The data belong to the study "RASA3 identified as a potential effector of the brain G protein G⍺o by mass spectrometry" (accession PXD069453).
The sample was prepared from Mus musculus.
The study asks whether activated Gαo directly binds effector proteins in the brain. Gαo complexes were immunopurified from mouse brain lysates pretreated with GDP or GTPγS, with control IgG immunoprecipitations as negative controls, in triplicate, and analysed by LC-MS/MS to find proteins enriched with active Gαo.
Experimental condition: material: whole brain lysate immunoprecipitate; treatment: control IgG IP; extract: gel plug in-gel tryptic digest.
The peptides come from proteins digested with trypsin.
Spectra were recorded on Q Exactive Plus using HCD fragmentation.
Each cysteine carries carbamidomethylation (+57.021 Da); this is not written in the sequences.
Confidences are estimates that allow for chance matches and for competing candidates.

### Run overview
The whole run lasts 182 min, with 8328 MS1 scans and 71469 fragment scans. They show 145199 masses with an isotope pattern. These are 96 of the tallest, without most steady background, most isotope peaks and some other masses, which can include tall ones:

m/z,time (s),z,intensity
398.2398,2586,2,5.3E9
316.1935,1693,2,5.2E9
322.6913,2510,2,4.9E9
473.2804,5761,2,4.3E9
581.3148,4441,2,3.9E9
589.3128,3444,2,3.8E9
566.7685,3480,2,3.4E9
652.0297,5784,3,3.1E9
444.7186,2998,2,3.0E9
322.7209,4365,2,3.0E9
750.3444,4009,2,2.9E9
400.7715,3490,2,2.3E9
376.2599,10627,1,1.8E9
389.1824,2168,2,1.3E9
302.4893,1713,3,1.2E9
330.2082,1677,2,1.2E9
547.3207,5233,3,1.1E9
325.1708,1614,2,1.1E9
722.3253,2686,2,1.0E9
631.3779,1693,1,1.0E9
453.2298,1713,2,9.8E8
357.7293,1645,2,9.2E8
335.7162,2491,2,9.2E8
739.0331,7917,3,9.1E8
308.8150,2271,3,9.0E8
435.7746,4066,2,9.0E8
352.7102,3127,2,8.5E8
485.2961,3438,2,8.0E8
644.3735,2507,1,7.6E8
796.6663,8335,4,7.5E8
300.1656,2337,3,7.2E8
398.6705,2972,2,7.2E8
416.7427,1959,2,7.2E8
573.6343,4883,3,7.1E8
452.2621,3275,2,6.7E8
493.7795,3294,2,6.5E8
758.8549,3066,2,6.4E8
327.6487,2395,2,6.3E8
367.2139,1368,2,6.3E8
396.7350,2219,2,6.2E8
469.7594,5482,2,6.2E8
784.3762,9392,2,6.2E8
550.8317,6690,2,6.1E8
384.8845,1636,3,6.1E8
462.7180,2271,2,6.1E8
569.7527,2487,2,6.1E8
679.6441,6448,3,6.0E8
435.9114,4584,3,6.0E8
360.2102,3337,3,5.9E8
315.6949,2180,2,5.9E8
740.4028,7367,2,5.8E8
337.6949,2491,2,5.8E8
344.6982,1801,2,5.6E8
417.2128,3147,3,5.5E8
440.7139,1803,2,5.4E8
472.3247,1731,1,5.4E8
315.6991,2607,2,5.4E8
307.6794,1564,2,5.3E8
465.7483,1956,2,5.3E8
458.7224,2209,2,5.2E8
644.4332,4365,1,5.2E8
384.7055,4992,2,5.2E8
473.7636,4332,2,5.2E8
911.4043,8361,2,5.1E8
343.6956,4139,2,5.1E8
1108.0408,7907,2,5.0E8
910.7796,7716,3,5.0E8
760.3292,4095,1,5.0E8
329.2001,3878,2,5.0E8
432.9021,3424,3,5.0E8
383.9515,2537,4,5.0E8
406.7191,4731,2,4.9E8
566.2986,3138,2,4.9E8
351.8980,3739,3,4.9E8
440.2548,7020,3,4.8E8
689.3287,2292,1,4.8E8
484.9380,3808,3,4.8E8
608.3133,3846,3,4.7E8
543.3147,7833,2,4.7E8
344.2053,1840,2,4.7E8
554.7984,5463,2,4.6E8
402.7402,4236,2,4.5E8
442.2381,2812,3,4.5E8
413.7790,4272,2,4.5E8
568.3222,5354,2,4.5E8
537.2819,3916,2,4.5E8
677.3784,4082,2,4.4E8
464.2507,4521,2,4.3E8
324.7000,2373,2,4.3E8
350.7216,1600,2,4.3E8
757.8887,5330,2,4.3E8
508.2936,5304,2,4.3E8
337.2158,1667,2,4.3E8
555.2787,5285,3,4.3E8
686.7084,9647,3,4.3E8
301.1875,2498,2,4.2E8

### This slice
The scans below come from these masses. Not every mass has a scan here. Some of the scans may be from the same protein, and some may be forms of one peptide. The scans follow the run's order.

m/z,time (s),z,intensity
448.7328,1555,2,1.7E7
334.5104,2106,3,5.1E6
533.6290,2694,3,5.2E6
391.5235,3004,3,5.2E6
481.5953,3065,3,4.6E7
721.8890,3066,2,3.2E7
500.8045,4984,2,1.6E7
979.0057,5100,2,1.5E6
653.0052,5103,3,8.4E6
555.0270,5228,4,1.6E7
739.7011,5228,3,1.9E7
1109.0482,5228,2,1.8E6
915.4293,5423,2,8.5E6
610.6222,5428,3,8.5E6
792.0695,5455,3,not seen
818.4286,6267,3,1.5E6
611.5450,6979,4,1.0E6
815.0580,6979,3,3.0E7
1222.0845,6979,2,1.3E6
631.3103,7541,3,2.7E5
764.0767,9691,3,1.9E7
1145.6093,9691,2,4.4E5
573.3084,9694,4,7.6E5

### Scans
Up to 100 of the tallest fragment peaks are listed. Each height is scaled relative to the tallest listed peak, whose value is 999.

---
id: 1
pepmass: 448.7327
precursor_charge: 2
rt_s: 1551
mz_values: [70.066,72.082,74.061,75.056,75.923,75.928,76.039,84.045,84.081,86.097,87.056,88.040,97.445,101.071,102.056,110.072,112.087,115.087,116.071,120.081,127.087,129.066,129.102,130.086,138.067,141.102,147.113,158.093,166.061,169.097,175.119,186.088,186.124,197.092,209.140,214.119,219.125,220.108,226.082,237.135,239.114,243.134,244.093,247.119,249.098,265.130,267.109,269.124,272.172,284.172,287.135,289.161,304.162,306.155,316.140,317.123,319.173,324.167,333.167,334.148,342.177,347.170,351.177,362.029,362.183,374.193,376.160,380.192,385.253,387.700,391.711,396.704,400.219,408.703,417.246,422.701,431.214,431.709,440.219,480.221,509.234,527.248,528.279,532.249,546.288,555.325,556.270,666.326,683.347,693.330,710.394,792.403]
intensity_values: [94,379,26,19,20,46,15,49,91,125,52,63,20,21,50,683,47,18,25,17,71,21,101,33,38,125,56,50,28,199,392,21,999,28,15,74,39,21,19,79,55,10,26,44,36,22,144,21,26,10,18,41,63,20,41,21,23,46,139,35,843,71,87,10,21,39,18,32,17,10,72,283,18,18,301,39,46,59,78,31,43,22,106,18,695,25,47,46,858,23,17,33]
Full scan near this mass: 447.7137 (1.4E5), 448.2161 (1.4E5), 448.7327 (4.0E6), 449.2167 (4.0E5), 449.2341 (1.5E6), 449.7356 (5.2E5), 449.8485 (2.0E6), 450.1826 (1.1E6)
Peptide: NVHELER
Estimated confidence: 99%
Competing matches: none found
From: Myosin-14 (Myh14, Q6URW6)
Peaks accounted for:
72.082,imm. V
84.045,imm. E-H2O
86.097,imm. L/I
87.056,a1
102.056,imm. E
110.072,imm. H
112.087,imm. R-NH3
158.093,y1-NH3
175.119,y1
186.124,a2
197.092,b2-NH3
209.140,int VH-CO
214.119,b2
237.135,int VH
239.114,int HE-CO
243.134,int EL
249.098,int HE-H2O
267.109,int HE
287.135,y2-NH3
304.162,y2
333.167,b3-H2O
334.148,b3-NH3
342.177,y5++
351.177,b3
362.183,int HEL-H2O
380.192,int HEL
391.711,y6++
400.219,y3-NH3
417.246,y3
440.219,parent-NH3++
480.221,b4
509.234,int HELE
528.279,y4-H2O
546.288,y4
666.326,y5-NH3
683.347,y5

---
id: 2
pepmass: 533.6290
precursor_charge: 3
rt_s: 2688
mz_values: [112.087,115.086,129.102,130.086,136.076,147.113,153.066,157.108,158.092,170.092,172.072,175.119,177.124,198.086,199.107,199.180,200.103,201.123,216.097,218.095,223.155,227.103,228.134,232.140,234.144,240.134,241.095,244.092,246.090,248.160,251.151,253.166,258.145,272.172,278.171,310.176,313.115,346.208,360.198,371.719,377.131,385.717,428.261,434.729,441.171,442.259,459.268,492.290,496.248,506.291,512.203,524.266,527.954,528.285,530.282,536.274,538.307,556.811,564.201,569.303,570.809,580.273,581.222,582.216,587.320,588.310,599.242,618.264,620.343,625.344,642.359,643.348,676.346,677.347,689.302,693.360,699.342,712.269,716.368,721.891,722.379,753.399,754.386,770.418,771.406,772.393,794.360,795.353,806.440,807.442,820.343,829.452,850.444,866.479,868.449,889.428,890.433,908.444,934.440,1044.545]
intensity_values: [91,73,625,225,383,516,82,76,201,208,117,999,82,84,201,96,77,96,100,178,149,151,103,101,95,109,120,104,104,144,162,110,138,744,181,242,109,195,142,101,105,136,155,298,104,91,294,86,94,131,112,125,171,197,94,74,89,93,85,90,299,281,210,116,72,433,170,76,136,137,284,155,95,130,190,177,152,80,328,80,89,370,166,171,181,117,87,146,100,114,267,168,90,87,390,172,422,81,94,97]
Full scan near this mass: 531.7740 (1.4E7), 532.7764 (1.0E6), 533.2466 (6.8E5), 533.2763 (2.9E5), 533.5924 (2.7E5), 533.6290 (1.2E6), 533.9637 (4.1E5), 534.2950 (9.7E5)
Peptide: RRLESQLQEVQGR
Estimated confidence: 99%
Competing matches: none found
From: Myosin-14 (Myh14, Q6URW6)
Peaks accounted for:
112.087,imm. R-NH3
157.108,b2++
158.092,y1-NH3
175.119,y1
232.140,y2
278.171,b4++
360.198,y3
385.717,b6++
442.259,b7++
459.268,y4
506.291,b8++
527.954,parent-NH3+++
528.285,parent-NH3+++ isotope
538.307,b4-NH3
570.809,b9++
588.310,y5
620.343,b10++
625.344,b5-NH3
699.342,y6-NH3
716.368,y6
721.891,y12++
753.399,b6-NH3
829.452,y7
866.479,b7-NH3
1044.545,y9

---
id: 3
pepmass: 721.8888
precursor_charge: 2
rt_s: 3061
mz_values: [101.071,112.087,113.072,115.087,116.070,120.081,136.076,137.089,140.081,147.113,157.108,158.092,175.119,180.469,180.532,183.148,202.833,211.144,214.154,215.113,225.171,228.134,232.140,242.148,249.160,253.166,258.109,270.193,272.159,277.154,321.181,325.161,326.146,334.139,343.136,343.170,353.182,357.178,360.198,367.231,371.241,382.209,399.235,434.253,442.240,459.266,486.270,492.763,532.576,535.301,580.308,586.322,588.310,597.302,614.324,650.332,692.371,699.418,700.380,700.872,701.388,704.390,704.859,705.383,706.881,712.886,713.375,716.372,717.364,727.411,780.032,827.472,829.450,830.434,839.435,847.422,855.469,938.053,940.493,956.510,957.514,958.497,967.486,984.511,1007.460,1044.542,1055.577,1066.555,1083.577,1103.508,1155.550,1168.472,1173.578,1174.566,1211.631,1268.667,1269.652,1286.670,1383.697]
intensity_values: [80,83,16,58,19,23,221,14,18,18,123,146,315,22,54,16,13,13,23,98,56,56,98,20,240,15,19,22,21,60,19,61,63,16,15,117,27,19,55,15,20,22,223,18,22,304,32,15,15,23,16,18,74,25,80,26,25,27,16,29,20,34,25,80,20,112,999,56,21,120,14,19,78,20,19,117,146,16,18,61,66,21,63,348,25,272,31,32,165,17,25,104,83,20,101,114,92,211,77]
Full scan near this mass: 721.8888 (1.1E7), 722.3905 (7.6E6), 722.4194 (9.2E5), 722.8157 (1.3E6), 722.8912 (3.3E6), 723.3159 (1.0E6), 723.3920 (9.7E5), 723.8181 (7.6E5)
Against scan 2, the neutral mass is about 156.10 Da lighter. The peaks in common include scan 2's y1, y2, y3, y4, y5, y6, y7 and y9. Shifted by that mass, divided by the ion's charge: scan 2's b9++ to 492.763 (b8++ here).
Peptide: RLESQLQEVQGR
Estimated confidence: 99%
Competing matches: none found
From: Myosin-14 (Myh14, Q6URW6)
Peaks accounted for:
101.071,imm. Q
112.087,imm. R-NH3
157.108,y1-H2O
158.092,y1-NH3
175.119,y1
214.154,int QL-CO
215.113,y2-NH3
228.134,int VQ
232.140,y2
242.148,int QL
253.166,b2-NH3
258.109,int QE
270.193,b2
343.170,y3-NH3
357.178,int QEV
360.198,y3
371.241,a3
382.209,b3-NH3
399.235,b3
442.240,y4-NH3
459.266,y4
486.270,b4
492.763,b8++
588.310,y5
597.302,b5-NH3
614.324,b5
699.418,a6
712.886,parent-H2O++
713.375,parent-NH3++
716.372,y6
727.411,b6
827.472,a7
829.450,y7
855.469,b7
940.493,y8-NH3
956.510,a8
957.514,y8
967.486,b8-NH3
984.511,b8
1044.542,y9
1055.577,a9
1066.555,b9-NH3
1083.577,b9
1173.578,y10
1211.631,b10
1268.667,b11
1269.652,y11-NH3
1286.670,y11

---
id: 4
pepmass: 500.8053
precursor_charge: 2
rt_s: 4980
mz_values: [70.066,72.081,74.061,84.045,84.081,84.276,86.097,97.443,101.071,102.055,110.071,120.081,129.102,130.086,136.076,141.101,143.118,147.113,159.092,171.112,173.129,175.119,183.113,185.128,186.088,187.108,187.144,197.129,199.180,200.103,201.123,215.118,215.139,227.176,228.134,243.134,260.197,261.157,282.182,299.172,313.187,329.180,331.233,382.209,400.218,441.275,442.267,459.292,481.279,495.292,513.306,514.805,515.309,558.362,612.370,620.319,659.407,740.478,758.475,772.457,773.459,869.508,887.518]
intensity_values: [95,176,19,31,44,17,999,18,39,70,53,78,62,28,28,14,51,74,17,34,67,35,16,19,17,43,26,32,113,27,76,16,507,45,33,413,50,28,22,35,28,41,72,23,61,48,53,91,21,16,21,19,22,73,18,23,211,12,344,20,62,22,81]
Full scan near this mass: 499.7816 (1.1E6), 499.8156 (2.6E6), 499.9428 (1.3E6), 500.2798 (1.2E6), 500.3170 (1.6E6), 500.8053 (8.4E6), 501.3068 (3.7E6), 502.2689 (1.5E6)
Peptide: LEVTVQALK
Estimated confidence: 99%
Competing matches: none found
From: Myosin-14 (Myh14, Q6URW6)
Peaks accounted for:
72.081,imm. V
74.061,imm. T
84.045,imm. E-H2O
84.081,imm. K-NH3
86.097,imm. L/I
101.071,imm. Q
102.055,imm. E
129.102,y1-H2O
130.086,y1-NH3
147.113,y1
173.129,int VT-CO
183.113,int VT-H2O
185.128,int AL
200.103,int QA
201.123,int VT
215.139,a2
228.134,int VQ
243.134,b2
260.197,y2
299.172,int VQA
313.187,int QAL
329.180,int TVQ
331.233,y3
400.218,int TVQA
442.267,y4-NH3
459.292,y4
558.362,y5
659.407,y6
758.475,y7
869.508,y8-H2O
887.518,y8

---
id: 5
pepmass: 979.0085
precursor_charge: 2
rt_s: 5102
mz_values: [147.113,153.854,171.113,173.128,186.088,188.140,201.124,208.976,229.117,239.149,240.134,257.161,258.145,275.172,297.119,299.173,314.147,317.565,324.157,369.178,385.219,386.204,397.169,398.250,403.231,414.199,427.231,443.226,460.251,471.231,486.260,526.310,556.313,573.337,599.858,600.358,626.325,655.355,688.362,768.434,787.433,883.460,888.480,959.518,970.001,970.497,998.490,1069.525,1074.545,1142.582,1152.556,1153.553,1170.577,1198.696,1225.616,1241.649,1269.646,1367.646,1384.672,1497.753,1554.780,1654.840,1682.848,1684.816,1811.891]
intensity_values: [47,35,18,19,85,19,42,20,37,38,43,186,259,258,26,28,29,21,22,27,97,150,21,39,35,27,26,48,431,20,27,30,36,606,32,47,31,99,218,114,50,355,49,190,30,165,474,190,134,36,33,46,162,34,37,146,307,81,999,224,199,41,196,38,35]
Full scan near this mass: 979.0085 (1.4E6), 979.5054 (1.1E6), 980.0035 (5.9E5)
Peptide: RLQQELDDATVDLGQQK
Estimated confidence: 90%
Competing matches: none found
From: Myosin-14 (Myh14, Q6URW6)
Peaks accounted for:
147.113,y1
171.113,int LG
173.128,int TV-CO
186.088,int GQ
201.124,int TV
229.117,int LD
257.161,y2-H2O
258.145,y2-NH3
275.172,y2
299.173,int LGQ
314.147,int GQQ
385.219,y3-H2O
386.204,y3-NH3
398.250,b3
403.231,y3
414.199,int DLGQ
427.231,int LGQQ
443.226,y4-NH3
460.251,y4
526.310,b4
556.313,y5-NH3
573.337,y5
626.325,b11-H2O++
655.355,b5
688.362,y6
768.434,b6
787.433,y7
883.460,b7
888.480,y8
959.518,y9
970.001,parent-H2O++
970.497,parent-NH3++
998.490,b8
1069.525,b9
1074.545,y10
1142.582,a10
1152.556,b10-H2O
1153.553,b10-NH3
1170.577,b10
1241.649,a11
1269.646,b11
1367.646,b12-NH3
1384.672,b12
1497.753,b13
1554.780,b14
1654.840,a15
1682.848,b15

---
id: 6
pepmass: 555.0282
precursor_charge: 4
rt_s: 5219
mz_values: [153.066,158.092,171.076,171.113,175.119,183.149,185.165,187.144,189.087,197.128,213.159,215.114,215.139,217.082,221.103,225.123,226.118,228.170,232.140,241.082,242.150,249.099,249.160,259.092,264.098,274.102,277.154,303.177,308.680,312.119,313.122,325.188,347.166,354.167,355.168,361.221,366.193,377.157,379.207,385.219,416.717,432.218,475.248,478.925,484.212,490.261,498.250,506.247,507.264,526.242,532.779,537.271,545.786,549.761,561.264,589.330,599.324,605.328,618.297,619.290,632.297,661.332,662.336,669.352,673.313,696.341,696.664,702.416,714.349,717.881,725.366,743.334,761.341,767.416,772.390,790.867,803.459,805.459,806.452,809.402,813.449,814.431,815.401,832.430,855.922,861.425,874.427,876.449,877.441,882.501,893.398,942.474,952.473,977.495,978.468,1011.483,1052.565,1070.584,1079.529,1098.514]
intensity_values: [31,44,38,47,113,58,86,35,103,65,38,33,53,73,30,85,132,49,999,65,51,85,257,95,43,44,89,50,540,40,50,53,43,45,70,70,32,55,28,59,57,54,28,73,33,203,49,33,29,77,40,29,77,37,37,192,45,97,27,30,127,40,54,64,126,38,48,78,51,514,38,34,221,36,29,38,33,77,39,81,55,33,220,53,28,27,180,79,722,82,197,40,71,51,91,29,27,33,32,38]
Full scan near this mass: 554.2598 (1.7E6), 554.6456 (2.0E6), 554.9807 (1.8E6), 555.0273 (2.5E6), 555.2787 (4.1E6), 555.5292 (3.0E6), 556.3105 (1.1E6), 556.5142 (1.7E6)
Peptide: LQQHIQELESHLEAEEGAR
Estimated confidence: 98%
Competing matches: none found
From: Myosin-14 (Myh14, Q6URW6)
Peaks accounted for:
158.092,y1-NH3
175.119,y1
225.123,b2-NH3
242.150,b2
303.177,y3
366.193,b6-NH3++
379.207,int QHI
432.218,y4
506.247,y9++
507.264,b4
549.761,y10++
561.264,y5
632.297,y6
743.334,y7-H2O
761.341,y7
790.867,y14-NH3++
855.922,y15++
874.427,y8
877.441,b7
1011.483,y9
1098.514,y10

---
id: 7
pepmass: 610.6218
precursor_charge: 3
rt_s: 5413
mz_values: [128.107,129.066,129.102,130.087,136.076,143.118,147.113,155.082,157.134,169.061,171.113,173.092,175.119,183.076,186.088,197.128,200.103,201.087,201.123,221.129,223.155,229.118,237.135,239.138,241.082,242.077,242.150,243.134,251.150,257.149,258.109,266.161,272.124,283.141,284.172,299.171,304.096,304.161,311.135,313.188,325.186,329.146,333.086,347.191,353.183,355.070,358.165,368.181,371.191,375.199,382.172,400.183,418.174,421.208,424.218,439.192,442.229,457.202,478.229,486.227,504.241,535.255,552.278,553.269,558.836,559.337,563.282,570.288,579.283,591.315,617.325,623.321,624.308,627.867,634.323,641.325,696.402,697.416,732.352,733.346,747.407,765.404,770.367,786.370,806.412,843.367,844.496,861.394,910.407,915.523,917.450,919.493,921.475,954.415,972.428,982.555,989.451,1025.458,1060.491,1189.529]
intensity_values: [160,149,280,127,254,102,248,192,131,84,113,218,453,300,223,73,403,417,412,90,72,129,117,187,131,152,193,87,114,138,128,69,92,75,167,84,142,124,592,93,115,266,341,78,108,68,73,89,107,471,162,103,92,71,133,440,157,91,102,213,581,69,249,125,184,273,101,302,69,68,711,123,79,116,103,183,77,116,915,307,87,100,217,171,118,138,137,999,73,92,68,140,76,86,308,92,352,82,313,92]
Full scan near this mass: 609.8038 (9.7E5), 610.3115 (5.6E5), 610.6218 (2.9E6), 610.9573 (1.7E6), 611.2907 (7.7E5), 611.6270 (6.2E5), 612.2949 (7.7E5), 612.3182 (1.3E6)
Peptide: EAQAGLAEAQEDLEAER
Estimated confidence: 99%
Competing matches: none found
From: Myosin-14 (Myh14, Q6URW6)
Peaks accounted for:
129.066,int AG
143.118,int GL-CO
171.113,int GL
173.092,a2
175.119,y1
183.076,b2-H2O
200.103,int AQ
201.087,b2
201.123,int DL-CO
229.118,int DL
242.150,int AGL
243.134,int LE
258.109,int QE
272.124,int AEA
304.161,y2
311.135,b3-H2O
313.188,int AGLA
329.146,b3
371.191,int GLAE
375.199,y3
382.172,b4-H2O
400.183,b4
439.192,b5-H2O
457.202,b5
486.227,y4-H2O
504.241,y4
552.278,b6-H2O
570.288,b6
617.325,y5
623.321,b7-H2O
641.325,b7
732.352,y6
770.367,b8
861.394,y7
972.428,y8-NH3
989.451,y8
1060.491,y9
1189.529,y10

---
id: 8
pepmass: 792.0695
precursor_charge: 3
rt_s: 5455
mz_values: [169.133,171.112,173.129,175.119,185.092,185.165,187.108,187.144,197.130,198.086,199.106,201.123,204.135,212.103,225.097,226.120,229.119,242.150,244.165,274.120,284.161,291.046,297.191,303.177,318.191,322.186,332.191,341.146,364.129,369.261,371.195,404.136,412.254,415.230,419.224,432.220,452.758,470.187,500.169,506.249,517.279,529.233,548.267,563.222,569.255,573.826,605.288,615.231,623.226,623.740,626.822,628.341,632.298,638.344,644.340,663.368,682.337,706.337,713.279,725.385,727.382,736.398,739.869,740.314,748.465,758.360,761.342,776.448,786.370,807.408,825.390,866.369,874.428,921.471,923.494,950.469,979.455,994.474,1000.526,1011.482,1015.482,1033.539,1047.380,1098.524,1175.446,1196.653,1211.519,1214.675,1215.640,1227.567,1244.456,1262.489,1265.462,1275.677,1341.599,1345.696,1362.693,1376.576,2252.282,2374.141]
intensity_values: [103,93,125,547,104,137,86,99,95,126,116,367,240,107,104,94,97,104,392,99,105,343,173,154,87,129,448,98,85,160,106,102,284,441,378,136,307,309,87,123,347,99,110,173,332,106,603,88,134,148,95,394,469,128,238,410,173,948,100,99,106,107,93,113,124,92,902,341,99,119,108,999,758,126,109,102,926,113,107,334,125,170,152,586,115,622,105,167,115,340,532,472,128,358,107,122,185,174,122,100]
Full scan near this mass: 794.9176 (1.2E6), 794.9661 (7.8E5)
Peptide: RLQQHIQELESHLEAEEGAR picked at isotope +1
Estimated confidence: 99%
Competing matches: none found
From: Myosin-14 (Myh14, Q6URW6)
Peaks accounted for:
175.119,y1
303.177,y3
332.191,b5++
371.195,int IQE
432.220,y4
452.758,b7++
506.249,y9++
517.279,b8++
573.826,b9++
605.288,y11-H2O++
632.298,y6
638.344,b10++
663.368,b5
761.342,y7
776.448,b6
874.428,y8
979.455,y17-H2O++
994.474,y9-NH3
1011.482,y9
1033.539,b8
1098.524,y10
1227.567,y11
1275.677,b10
1345.696,b11-NH3
1362.693,b11

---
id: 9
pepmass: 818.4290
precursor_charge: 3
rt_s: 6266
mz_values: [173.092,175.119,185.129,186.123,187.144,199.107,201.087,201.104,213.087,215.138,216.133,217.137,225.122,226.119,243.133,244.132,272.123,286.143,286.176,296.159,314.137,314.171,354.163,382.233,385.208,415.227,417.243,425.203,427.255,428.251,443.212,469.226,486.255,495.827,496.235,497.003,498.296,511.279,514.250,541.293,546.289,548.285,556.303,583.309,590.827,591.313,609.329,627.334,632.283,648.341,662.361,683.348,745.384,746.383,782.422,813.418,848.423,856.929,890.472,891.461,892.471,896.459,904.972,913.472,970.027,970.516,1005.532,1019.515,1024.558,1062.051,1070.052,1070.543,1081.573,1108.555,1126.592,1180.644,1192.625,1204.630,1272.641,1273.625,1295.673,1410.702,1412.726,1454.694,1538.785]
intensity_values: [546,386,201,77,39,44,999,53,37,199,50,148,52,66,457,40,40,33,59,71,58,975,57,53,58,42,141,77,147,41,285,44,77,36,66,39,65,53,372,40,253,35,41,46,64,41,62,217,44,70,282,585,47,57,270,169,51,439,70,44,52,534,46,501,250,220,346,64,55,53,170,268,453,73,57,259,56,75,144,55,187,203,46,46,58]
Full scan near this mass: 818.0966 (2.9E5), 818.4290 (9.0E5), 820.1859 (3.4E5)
Peptide: AELEALLSSKDDVGKNVHELER picked at isotope +1
Estimated confidence: 99%
Competing matches: none found
From: Myosin-14 (Myh14, Q6URW6)
Peaks accounted for:
173.092,a2
175.119,y1
185.129,int AL
186.123,int GK
201.087,b2
215.138,int EL-CO
216.133,int SK
225.122,int EL-H2O
243.133,int EL
272.123,int DVG
286.176,a3
296.159,b3-H2O
314.171,b3
417.243,y3
425.203,b4-H2O
427.255,int LEAL
443.212,b4
486.255,a5
496.235,b5-H2O
514.250,b5
541.293,y9++
546.289,y4
590.827,y10++
609.329,b6-H2O
627.334,b6
648.341,y11++
683.348,y5
782.422,y6
813.418,y14++
848.423,y15-NH3++
856.929,y15++
896.459,y7
904.972,y16-NH3++
913.472,y16++
970.027,y17++
1005.532,y18++
1024.558,y8
1070.052,y19++
1081.573,y9
1126.592,y20++
1180.644,y10
1272.641,b12
1295.673,y11
1410.702,y12
1538.785,y13

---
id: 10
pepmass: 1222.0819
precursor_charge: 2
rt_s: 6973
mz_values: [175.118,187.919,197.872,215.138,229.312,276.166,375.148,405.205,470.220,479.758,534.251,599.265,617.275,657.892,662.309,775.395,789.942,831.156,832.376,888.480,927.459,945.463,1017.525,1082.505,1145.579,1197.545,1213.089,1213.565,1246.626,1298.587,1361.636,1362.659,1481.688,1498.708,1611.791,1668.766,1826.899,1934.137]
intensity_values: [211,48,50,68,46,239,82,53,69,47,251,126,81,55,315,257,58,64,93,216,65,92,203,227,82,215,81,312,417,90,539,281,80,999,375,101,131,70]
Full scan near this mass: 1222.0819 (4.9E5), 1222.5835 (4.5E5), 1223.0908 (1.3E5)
Peptide: ELSSAESQLHDTQELLQEETR
Estimated confidence: 99%
Competing matches: none found
From: Myosin-14 (Myh14, Q6URW6)
Peaks accounted for:
175.118,y1
215.138,a2
276.166,y2
375.148,int SSAE
405.205,y3
470.220,b5-H2O
534.251,y4
599.265,b11++
617.275,b6
662.309,y5
775.395,y6
832.376,b8
888.480,y7
945.463,b9
1017.525,y8
1082.505,b10
1145.579,y9
1197.545,b11
1213.089,parent-H2O++
1213.565,parent-NH3++
1246.626,y10
1298.587,b12
1361.636,y11
1481.688,y12-NH3
1498.708,y12
1611.791,y13
1668.766,b15
1826.899,y15

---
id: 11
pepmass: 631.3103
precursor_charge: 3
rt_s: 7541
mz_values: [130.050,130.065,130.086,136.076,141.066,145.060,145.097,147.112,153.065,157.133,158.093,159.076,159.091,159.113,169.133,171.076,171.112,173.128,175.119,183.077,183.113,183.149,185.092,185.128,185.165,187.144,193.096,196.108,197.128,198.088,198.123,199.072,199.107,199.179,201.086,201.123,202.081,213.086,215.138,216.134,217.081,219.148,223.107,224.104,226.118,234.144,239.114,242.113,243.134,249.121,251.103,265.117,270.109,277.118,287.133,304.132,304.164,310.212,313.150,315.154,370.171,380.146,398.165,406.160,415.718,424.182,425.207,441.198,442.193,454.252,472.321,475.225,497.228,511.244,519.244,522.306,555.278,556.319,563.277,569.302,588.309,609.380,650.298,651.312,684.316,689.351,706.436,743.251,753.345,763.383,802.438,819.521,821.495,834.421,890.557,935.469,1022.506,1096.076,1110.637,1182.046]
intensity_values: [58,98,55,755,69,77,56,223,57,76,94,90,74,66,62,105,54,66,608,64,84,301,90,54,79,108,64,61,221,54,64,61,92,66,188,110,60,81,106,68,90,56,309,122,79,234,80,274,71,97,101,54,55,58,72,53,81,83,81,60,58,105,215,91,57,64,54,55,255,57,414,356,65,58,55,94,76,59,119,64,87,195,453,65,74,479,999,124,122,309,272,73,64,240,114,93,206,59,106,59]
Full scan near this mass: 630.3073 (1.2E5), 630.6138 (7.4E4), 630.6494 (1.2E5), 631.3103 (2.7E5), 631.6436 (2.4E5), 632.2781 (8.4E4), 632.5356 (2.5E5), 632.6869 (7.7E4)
Peptide: (ac)-AQAELESVSTALSEAESK
Estimated confidence: 85%
Competing matches: something unlisted - 15%
From: Myosin-14 (Myh14, Q6URW6)
Peaks accounted for:
130.086,y1-NH3
147.112,y1
216.134,y2-H2O
224.104,b2-H2O
234.144,y2
242.113,b2
313.150,b3
424.182,b4-H2O
442.193,b4
555.278,b5
650.298,y6
684.316,b6
753.345,b7-H2O
763.383,y7
834.421,y8
935.469,y9
1022.506,y10

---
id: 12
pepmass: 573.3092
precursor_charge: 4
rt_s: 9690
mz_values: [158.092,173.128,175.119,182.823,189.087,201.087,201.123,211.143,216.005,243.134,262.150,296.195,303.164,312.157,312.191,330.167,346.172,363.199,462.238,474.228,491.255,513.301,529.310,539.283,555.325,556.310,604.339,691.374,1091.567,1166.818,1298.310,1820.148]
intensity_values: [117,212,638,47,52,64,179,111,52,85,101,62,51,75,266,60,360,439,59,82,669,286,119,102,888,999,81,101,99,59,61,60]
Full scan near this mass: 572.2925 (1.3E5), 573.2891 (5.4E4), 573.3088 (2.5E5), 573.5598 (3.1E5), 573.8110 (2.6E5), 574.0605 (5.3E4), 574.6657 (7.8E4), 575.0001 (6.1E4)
Peptide: LSLEAEVSELKAELSSLQTSR
Estimated confidence: 90%
Competing matches: none found
From: Myosin-14 (Myh14, Q6URW6)
Peaks accounted for:
158.092,y1-NH3
173.128,a2
175.119,y1
189.087,int TS
201.087,int EA
201.123,b2
243.134,int LE
262.150,y2
296.195,b3-H2O
312.157,int SLE-H2O
330.167,int SLE
346.172,y3-NH3
363.199,y3
474.228,y4-NH3
491.255,y4
604.339,y5
691.374,y6
1091.567,y10

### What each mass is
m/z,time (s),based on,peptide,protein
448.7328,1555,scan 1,NVHELER,Myh14
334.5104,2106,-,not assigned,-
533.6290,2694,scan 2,RRLESQLQEVQGR,Myh14
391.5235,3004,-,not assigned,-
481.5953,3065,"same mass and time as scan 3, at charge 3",RLESQLQEVQGR,Myh14
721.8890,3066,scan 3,RLESQLQEVQGR,Myh14
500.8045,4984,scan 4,LEVTVQALK,Myh14
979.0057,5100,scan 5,RLQQELDDATVDLGQQK,Myh14
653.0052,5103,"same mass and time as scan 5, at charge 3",RLQQELDDATVDLGQQK,Myh14
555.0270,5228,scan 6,LQQHIQELESHLEAEEGAR,Myh14
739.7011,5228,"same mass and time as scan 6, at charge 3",LQQHIQELESHLEAEEGAR,Myh14
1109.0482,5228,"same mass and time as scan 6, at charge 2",LQQHIQELESHLEAEEGAR,Myh14
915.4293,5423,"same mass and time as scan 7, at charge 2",EAQAGLAEAQEDLEAER,Myh14
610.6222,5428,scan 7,EAQAGLAEAQEDLEAER,Myh14
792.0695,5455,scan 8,RLQQHIQELESHLEAEEGAR picked at isotope +1,Myh14
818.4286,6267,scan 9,AELEALLSSKDDVGKNVHELER picked at isotope +1,Myh14
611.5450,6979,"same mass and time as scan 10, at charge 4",ELSSAESQLHDTQELLQEETR,Myh14
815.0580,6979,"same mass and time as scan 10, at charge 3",ELSSAESQLHDTQELLQEETR,Myh14
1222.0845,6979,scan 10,ELSSAESQLHDTQELLQEETR,Myh14
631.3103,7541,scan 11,(ac)-AQAELESVSTALSEAESK,Myh14
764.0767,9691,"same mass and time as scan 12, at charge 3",LSLEAEVSELKAELSSLQTSR,Myh14
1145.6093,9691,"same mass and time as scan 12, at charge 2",LSLEAEVSELKAELSSLQTSR,Myh14
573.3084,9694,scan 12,LSLEAEVSELKAELSSLQTSR,Myh14

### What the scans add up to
- Scans 1, 2, 3, 4, 5, 6, 7, 8, 9, 10, 11 and 12: 12 peptides of Myosin-14 (Myh14, Q6URW6). These scans cover residues 968-987, 1136-1152, 1248-1268, 1276-1288, 1306-1323, 1330-1350, 1445-1461, 1532-1553 and 1586-1594 of its 2000 residues.